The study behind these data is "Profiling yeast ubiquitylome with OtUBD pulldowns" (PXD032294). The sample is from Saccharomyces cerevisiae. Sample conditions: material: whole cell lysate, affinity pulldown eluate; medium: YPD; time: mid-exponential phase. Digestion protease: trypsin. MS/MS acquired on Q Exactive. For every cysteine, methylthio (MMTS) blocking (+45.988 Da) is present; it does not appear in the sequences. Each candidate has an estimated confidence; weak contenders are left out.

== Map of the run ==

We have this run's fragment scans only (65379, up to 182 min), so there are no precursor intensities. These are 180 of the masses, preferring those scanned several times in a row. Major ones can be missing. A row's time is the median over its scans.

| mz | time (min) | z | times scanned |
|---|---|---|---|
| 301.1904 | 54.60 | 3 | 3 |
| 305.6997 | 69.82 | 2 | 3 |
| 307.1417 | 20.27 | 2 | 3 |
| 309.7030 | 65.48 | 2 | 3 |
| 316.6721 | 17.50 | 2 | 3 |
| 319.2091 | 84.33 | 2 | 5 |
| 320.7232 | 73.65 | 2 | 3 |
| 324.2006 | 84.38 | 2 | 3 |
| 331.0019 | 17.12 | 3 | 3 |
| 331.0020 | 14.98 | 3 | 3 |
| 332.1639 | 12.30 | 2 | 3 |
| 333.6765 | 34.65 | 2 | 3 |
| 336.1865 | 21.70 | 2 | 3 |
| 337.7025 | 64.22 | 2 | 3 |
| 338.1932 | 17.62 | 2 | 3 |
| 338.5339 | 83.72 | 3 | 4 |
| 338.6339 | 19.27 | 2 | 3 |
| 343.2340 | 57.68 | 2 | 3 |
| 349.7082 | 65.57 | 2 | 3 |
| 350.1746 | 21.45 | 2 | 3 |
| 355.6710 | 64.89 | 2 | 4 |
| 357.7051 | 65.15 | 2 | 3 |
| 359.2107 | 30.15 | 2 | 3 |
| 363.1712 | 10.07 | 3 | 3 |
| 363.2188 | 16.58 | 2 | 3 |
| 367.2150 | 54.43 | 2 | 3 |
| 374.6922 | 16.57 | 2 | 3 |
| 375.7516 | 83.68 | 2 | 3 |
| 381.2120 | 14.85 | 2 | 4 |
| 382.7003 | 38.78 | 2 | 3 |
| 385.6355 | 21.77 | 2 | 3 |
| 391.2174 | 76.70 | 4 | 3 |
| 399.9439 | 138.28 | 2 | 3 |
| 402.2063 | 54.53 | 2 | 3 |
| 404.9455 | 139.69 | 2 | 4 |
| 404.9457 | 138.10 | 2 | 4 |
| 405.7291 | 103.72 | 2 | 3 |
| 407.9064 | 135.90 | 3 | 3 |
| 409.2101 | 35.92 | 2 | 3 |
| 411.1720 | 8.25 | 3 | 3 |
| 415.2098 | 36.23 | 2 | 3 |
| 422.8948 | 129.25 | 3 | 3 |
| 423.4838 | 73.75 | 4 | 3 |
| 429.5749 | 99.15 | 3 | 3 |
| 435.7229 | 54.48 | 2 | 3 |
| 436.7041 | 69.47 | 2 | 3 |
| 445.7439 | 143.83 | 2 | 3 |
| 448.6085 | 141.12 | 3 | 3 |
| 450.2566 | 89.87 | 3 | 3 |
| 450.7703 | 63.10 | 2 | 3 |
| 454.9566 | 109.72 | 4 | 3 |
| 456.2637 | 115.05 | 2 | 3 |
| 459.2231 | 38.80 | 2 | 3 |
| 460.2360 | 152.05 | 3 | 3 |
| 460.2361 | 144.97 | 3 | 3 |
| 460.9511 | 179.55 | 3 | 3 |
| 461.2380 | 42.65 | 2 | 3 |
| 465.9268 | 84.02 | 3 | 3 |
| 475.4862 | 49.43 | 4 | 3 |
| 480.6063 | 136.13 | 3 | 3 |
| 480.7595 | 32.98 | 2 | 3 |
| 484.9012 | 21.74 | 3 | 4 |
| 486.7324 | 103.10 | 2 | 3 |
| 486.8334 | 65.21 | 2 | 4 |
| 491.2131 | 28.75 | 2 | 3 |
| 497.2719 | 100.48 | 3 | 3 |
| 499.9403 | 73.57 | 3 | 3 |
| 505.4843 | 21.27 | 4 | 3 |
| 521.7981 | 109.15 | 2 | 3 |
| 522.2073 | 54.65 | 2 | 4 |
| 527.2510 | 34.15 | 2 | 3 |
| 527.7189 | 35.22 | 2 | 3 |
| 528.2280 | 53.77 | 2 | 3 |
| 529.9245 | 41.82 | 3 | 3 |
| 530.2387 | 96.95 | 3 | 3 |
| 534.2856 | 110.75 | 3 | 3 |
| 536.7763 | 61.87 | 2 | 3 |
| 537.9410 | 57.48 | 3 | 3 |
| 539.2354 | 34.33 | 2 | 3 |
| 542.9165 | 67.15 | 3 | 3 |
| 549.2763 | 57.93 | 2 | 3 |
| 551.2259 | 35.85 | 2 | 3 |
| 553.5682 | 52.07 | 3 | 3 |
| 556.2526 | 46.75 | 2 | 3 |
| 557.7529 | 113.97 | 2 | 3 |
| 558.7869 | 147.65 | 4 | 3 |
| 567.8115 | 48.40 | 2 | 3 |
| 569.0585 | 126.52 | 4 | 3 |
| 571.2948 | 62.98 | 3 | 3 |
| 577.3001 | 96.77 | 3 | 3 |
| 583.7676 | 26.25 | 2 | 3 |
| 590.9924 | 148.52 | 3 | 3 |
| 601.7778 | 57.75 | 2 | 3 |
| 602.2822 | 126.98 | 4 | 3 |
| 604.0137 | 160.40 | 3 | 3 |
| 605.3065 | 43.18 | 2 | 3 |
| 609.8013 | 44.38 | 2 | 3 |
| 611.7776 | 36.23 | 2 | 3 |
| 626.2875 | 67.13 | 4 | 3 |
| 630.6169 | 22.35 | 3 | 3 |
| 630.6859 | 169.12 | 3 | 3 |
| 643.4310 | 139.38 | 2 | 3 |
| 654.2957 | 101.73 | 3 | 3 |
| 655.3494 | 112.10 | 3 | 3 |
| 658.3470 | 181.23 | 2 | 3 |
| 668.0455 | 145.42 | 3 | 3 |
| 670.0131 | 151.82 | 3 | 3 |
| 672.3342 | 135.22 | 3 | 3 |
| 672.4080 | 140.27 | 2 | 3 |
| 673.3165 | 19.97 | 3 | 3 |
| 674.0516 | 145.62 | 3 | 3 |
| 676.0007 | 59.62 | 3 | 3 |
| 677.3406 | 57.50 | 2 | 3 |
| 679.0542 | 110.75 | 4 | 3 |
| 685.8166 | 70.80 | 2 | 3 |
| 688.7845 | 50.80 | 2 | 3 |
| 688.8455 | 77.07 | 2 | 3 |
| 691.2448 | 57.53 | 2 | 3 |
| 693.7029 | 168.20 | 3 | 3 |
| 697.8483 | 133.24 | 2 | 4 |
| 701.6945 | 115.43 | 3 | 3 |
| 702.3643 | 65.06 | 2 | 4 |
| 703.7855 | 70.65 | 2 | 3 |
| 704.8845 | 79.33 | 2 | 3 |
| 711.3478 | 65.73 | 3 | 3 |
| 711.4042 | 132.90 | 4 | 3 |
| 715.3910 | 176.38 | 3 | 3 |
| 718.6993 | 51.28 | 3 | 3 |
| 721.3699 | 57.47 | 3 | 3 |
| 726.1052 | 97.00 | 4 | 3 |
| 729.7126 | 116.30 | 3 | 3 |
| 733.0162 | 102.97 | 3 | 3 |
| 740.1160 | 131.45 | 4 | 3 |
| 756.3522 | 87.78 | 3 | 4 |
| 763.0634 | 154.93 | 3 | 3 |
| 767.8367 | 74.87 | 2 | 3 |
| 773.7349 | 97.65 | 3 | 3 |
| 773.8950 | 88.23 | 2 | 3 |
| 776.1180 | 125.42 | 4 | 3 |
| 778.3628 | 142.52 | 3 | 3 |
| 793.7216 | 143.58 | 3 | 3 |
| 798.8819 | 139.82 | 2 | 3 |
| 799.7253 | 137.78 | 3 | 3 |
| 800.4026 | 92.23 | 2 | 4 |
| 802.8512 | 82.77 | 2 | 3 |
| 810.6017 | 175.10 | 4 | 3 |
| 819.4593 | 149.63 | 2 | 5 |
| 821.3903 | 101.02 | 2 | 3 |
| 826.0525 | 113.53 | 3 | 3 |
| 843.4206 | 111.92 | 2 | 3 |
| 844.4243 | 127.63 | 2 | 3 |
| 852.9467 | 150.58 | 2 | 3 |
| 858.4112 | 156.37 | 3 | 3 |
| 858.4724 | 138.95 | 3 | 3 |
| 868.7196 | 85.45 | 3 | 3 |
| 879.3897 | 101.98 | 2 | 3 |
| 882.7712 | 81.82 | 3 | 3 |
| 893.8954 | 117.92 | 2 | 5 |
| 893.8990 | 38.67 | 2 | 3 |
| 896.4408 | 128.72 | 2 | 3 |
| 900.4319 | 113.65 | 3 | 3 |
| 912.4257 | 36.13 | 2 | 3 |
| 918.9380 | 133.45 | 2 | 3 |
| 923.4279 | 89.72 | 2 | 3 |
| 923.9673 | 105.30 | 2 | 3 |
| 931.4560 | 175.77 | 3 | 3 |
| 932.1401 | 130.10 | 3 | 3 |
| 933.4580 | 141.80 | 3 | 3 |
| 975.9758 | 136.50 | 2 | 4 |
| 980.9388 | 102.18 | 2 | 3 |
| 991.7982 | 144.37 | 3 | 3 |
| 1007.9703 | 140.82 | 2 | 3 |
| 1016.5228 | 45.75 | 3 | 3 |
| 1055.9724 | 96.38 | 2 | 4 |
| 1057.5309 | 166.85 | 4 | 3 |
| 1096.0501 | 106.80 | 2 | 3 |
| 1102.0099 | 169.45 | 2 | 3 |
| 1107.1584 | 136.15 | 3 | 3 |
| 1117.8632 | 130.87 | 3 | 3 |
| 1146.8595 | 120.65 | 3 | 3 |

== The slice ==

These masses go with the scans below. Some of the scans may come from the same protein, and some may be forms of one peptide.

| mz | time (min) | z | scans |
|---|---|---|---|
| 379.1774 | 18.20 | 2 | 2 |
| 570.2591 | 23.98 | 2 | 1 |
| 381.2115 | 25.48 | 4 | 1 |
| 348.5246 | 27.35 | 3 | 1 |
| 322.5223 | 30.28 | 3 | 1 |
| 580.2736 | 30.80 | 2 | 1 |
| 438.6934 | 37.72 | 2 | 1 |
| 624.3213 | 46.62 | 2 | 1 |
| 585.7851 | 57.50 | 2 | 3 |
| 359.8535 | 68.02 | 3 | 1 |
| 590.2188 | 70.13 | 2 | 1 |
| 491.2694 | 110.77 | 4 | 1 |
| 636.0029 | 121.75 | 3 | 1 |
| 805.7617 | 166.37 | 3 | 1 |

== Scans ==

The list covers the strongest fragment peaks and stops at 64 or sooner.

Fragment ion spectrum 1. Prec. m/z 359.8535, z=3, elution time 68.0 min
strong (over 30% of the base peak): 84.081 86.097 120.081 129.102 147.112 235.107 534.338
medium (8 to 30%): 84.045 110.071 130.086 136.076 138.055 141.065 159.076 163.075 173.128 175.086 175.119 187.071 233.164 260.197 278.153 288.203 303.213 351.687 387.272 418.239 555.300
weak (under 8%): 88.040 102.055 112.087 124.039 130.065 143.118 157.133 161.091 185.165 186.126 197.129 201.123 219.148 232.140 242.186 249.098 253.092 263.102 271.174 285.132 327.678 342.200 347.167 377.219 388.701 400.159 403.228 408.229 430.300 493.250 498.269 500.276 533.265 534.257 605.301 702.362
Fragment assignments: [(86.097, "Imm-L/I"), (120.081, "Imm-F"), (84.081, "Imm-K-NH3"), (235.107, "a2+"), (278.153, "y4++"), (175.119, "y1+"), (351.687, "y5++"), (303.213, "y2+"), (110.071, "Imm-H"), (555.300, "y4+"), (418.239, "y3+"), (88.040, "a1+"), (253.092, "int(HD)"), (408.229, "y6++"), (112.087, "Imm-R-NH3"), (285.132, "int(FH)"), (702.362, "y5+"), (263.102, "b2+"), (400.159, "int(FHD)")]
Assignment: DFLFHDKR [99%]
Source protein: Uncharacterized protein YGR017W (YGR017W, P53210)

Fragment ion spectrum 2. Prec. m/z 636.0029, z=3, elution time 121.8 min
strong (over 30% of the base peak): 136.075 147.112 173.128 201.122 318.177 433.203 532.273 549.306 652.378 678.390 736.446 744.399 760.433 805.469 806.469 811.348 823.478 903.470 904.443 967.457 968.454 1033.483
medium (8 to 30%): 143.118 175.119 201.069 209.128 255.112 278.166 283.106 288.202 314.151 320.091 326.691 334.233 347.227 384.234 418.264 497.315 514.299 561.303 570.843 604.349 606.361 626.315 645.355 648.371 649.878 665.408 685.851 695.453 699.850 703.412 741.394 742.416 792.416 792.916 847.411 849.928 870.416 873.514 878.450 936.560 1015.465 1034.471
Fragment assignments: [(904.443, "y9+"), (760.433, "b8+"), (532.273, "y5+"), (433.203, "y4+"), (318.177, "y3+"), (1033.483, "y10+"), (147.112, "y1+"), (645.355, "y6+"), (703.412, "b7+"), (847.411, "y8+"), (604.349, "b6+"), (1015.465, "y10-H2O+"), (699.850, "y14-NH3++"), (873.514, "b9+"), (742.416, "b8-H2O+")]
Assignment: AKGFSLVGIEGSDIVDGNK [99%]
Source protein: Fimbrin (SAC6, P32599)

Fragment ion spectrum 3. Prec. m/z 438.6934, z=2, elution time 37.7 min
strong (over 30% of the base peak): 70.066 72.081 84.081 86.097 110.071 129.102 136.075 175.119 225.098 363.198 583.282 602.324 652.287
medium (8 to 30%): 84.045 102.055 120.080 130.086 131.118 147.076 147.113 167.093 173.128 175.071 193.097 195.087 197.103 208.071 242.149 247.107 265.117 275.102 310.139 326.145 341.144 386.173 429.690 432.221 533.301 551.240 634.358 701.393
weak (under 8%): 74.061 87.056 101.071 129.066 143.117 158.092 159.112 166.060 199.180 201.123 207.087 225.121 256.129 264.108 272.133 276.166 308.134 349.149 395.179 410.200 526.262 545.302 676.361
Fragment assignments: [(86.097, "Imm-L/I"), (225.098, "b2+"), (652.287, "y5+"), (175.119, "y1+"), (110.071, "Imm-H"), (551.240, "y4+"), (197.103, "a2+"), (386.173, "y6-H2O++"), (429.690, "prec-H2O++"), (326.145, "b3+"), (87.056, "Imm-N"), (74.061, "Imm-T"), (158.092, "y1-NH3+"), (308.134, "b3-H2O+"), (207.087, "b2-H2O+"), (272.133, "y2-NH3+"), (395.179, "y6++")]
Assignment: SHTLCNR [98%]
Source protein: Large ribosomal subunit protein eL37A (RPL37A, P49166) (or a close relative)

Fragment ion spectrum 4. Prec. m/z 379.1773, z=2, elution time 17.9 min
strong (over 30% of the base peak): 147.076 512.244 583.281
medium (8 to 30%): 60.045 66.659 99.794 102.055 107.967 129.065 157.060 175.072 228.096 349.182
Fragment assignments: [(583.281, "y5+"), (147.076, "a2+"), (512.244, "y4+"), (228.096, "b3-H2O+"), (349.182, "y3+"), (60.045, "a1+"), (175.072, "b2+"), (157.060, "b2-H2O+")]
Assignment: SSAYSSR [70%]; or something unlisted [30%]
Source protein: Large ribosomal subunit protein uL18 (RPL5, P26321), if the peptide is right

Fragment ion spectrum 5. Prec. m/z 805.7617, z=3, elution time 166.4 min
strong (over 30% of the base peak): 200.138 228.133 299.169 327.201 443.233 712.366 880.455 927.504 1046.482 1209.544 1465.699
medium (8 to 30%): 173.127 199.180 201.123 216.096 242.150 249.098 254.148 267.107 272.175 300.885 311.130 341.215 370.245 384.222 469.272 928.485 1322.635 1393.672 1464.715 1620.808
Fragment assignments: [(1046.482, "y8+"), (228.133, "b2+"), (200.138, "a2+"), (1209.544, "y9+"), (299.169, "int(GVAA)"), (327.201, "b3+"), (1393.672, "y11+"), (1464.715, "y12+"), (1322.635, "y10+"), (1620.808, "y14+"), (384.222, "b4+"), (242.150, "int(VAA)"), (341.215, "int(LGVA)")]
Assignment: NLVGVAAGLGVAAIYPHFVECLR [90%]
Source protein: Ferric/cupric reductase transmembrane component 1 (FRE1, P32791)

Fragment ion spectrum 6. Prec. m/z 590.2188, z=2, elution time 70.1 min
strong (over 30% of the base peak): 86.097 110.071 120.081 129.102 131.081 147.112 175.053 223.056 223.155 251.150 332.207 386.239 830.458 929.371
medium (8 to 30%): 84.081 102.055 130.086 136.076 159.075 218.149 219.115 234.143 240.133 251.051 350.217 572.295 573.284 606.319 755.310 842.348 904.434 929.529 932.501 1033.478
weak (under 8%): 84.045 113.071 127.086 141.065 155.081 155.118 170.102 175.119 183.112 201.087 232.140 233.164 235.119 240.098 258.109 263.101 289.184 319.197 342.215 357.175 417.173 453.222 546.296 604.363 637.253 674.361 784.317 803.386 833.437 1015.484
Fragment assignments: [(386.239, "y4+"), (223.056, "a2+"), (129.102, "y1-H2O+"), (929.371, "y9+"), (147.112, "y1+"), (251.051, "b2+"), (84.081, "Imm-K-NH3"), (136.076, "Imm-Y"), (218.149, "y2+"), (606.319, "y6+"), (842.348, "y8+"), (240.133, "int(PAA)"), (130.086, "y1-NH3+"), (755.310, "y7+"), (289.184, "y3+")]
Assignment: TCSSCGYPAAK [99%]
Source protein: Large ribosomal subunit protein eL37A (RPL37A, P49166)

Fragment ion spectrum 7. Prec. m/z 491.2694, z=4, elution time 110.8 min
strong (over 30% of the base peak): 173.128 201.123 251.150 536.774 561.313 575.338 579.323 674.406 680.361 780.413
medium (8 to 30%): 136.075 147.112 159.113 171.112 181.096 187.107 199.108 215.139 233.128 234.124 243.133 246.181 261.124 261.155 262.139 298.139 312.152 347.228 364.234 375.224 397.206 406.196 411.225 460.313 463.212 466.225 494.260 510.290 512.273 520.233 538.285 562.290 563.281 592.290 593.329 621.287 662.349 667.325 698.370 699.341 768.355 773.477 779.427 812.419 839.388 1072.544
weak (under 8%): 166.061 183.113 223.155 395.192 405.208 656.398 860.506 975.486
Fragment assignments: [(579.323, "b5+"), (251.150, "b2+"), (536.774, "y10++"), (561.313, "b5-H2O+"), (699.341, "y7+"), (136.075, "Imm-Y"), (364.234, "b3+"), (1072.544, "y10+"), (147.112, "y1+"), (812.419, "y8+"), (261.155, "y3+"), (463.212, "y5+"), (187.107, "y2-NH3+"), (223.155, "a2+"), (975.486, "y9+")]
Assignment: IHLQSLPTPYLHVSDGGK [90%]
Source protein: Ferulic acid decarboxylase 1 (FDC1, Q03034)

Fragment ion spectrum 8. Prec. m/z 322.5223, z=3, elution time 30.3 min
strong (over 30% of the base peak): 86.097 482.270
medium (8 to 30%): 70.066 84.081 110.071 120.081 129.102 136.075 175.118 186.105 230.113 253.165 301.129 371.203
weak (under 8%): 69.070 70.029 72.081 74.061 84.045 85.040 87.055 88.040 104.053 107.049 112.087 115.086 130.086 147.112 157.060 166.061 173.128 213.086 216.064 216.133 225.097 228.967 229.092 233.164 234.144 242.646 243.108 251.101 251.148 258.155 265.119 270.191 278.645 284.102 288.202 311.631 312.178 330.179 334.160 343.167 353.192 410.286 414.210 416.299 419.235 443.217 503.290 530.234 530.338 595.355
Fragment assignments: [(86.097, "Imm-L/I"), (482.270, "b4+"), (110.071, "Imm-H"), (70.066, "Imm-P"), (84.081, "Imm-K-NH3"), (129.102, "y1-H2O+"), (253.165, "b2-NH3+"), (371.203, "y3+"), (175.118, "b3-H2O++"), (186.105, "y3++"), (88.040, "Imm-D"), (147.112, "y1+"), (242.646, "y4++"), (234.144, "y2+"), (353.192, "y3-H2O+"), (225.097, "int(HS)"), (595.355, "b5+"), (270.191, "b2+"), (74.061, "y1++"), (213.086, "int(PD)"), (130.086, "y1-NH3+"), (251.148, "int(IH)"), (216.133, "y2-H2O+"), (112.087, "Imm-R-NH3")]
Assignment: LRPDIHSK [99%]
Source protein: Inositolphosphotransferase 1 (IPT1, P38954)

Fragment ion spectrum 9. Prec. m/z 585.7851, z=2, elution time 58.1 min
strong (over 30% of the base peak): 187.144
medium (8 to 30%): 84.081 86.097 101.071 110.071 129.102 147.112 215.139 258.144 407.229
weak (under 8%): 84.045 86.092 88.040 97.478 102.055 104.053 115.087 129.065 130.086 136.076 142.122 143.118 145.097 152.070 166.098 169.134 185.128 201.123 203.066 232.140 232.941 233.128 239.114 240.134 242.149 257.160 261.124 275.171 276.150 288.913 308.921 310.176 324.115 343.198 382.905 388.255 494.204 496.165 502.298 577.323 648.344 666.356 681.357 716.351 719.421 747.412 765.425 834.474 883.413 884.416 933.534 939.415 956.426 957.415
Fragment assignments: no ion series assigned
Assignment: no confident match

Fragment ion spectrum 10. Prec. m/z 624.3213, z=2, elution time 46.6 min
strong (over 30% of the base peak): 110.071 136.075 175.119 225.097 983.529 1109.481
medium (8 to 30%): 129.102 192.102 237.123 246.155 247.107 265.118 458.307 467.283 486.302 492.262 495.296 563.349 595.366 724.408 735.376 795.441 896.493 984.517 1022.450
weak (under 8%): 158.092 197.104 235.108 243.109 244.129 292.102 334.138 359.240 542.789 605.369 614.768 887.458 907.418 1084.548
Fragment assignments: [(110.071, "Imm-H"), (983.529, "y9+"), (136.075, "Imm-Y"), (175.119, "y1+"), (237.123, "a2+"), (595.366, "y5+"), (795.441, "y7+"), (724.408, "y6+"), (896.493, "y8+"), (265.118, "b2+"), (247.107, "b2-H2O+"), (492.262, "y9++"), (458.307, "y4+"), (359.240, "y3+"), (334.138, "b3-H2O+"), (542.789, "y10++"), (158.092, "y1-NH3+")]
Assignment: YTSTAEHVAIR [99%]
Source protein: TPR repeat-containing protein associated with Hsp90 (TAH1, P25638)

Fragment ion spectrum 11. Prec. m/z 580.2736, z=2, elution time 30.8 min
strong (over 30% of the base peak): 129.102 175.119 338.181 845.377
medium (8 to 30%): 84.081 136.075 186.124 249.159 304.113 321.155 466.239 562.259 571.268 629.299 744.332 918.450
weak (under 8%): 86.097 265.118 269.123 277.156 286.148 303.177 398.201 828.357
Fragment assignments: [(845.377, "y6+"), (175.119, "y1+"), (744.332, "y5+"), (629.299, "y4+"), (84.081, "Imm-K-NH3"), (136.075, "Imm-Y"), (186.124, "int(GK)"), (571.268, "prec-H2O++"), (466.239, "y3+"), (398.201, "b4-H2O+"), (828.357, "y6-NH3+"), (303.177, "y2+"), (286.148, "y2-NH3+")]
Assignment: EGKTDYYQR [99%]
Source protein: Large ribosomal subunit protein uL18 (RPL5, P26321)

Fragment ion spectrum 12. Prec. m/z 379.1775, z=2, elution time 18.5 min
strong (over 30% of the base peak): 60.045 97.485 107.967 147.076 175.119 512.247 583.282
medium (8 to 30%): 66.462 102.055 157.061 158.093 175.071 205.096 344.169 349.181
Fragment assignments: [(175.119, "y1+"), (583.282, "y5+"), (512.247, "y4+"), (60.045, "a1+"), (147.076, "a2+"), (158.093, "y1-NH3+"), (349.181, "y3+"), (157.061, "b2-H2O+"), (175.071, "b2+")]
Assignment: SSAYSSR [80%]; or something unlisted [20%]
Source protein: Large ribosomal subunit protein uL18 (RPL5, P26321), if the peptide is right

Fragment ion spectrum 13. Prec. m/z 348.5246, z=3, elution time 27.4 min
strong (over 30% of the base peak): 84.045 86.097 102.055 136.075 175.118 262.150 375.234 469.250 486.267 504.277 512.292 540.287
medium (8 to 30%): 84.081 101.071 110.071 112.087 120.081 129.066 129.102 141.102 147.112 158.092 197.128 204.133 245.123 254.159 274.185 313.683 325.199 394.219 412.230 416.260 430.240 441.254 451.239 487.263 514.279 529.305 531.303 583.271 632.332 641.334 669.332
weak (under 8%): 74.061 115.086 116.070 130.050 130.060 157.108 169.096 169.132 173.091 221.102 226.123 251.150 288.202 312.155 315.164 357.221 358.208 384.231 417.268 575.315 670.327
Fragment assignments: [(469.250, "b5+"), (86.097, "Imm-L/I"), (375.234, "y3+"), (262.150, "y2+"), (175.118, "y1+"), (504.277, "y4+"), (102.055, "Imm-E"), (540.287, "b6+"), (486.267, "y4-H2O+"), (512.292, "a6+"), (84.045, "Imm-E-H2O"), (669.332, "b7+"), (441.254, "a5+"), (245.123, "y2-NH3+"), (101.071, "int(GA-CO)"), (325.199, "b3+"), (641.334, "a7+"), (254.159, "b2+"), (129.066, "int(GA)"), (158.092, "y1-NH3+"), (112.087, "Imm-R-NH3"), (451.239, "b5-H2O+"), (394.219, "b4-H2O+"), (141.102, "int(PA-CO)"), (632.332, "y6+"), (412.230, "b4+"), (357.221, "y3-H2O+"), (157.108, "y1-H2O+"), (575.315, "y5+"), (384.231, "a4+"), (226.123, "b5-H2O++"), (358.208, "y3-NH3+"), (169.096, "int(PA)")]
Assignment: RPASGAEISR [99%]
Source protein: Fimbrin (SAC6, P32599)

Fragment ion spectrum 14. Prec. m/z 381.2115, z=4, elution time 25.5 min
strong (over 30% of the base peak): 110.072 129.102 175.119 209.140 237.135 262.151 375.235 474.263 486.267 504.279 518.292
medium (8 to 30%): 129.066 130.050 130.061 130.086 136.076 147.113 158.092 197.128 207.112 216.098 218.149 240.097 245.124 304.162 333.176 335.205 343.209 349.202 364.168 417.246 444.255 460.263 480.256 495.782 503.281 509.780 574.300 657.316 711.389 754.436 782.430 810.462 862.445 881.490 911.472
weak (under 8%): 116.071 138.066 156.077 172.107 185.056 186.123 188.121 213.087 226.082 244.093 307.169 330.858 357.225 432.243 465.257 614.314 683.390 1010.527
Against scan 13, the neutral mass is about 478.26 Da heavier. Recurring here: scan 13's y1+, y2+, y3+ and y4+.
Fragment assignments: [(262.151, "y2+"), (375.235, "y3+"), (110.072, "Imm-H"), (175.119, "y1+"), (209.140, "a2+"), (486.267, "y4-H2O+"), (504.279, "y4+"), (237.135, "b2+"), (474.263, "b9++"), (509.780, "b10++"), (129.066, "int(GA)"), (245.124, "y2-NH3+"), (216.098, "int(ASG)"), (574.300, "b11++"), (158.092, "y1-NH3+"), (465.257, "b9-H2O++"), (357.225, "y3-H2O+"), (188.121, "y3++")]
Assignment: HVNKRPASGAEISR [90%]
Source protein: Fimbrin (SAC6, P32599)

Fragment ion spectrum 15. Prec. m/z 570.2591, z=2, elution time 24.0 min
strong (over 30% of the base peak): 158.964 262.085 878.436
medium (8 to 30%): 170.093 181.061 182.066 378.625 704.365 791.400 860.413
Fragment assignments: [(878.436, "y8+"), (262.085, "b2+"), (791.400, "y7+"), (704.365, "y6+"), (860.413, "y8-H2O+")]
Assignment: NM(ox)SSTSNINR [90%]
Source protein: Protein ASI2 (ASI2, P53895)

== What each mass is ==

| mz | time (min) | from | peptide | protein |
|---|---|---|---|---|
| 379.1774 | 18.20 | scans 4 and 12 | SSAYSSR (uncertain) | RPL5, if the peptide is right |
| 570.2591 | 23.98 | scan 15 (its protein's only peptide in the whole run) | NM(ox)SSTSNINR | ASI2 (rests on one peptide) |
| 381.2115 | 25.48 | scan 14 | HVNKRPASGAEISR | SAC6 |
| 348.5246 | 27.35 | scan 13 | RPASGAEISR | SAC6 |
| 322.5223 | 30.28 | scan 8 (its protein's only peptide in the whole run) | LRPDIHSK | IPT1 (rests on one peptide) |
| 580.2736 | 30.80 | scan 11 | EGKTDYYQR | RPL5 |
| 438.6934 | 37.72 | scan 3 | SHTLCNR | RPL37A (or a close relative) |
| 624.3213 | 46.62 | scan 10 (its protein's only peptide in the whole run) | YTSTAEHVAIR | TAH1 (rests on one peptide) |
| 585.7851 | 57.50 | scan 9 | unlabelled | - |
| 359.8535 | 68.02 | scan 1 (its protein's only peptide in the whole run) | DFLFHDKR | YGR017W (rests on one peptide) |
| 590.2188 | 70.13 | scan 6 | TCSSCGYPAAK | RPL37A |
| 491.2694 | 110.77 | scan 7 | IHLQSLPTPYLHVSDGGK | FDC1 |
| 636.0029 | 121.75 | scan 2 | AKGFSLVGIEGSDIVDGNK | SAC6 |
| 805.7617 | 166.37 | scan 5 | NLVGVAAGLGVAAIYPHFVECLR | FRE1 |

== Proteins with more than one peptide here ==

- Scans 2, 13 and 14: 3 peptides of Fimbrin (SAC6, P32599). These scans cover residues 459-472 and 488-506 of its 642 residues.
- Scans 3 and 6: 2 peptides of Large ribosomal subunit protein eL37A (RPL37A, P49166). These scans cover residues 15-21 and 33-43 of its 88 residues. 1 of the peptides could also come from a close relative.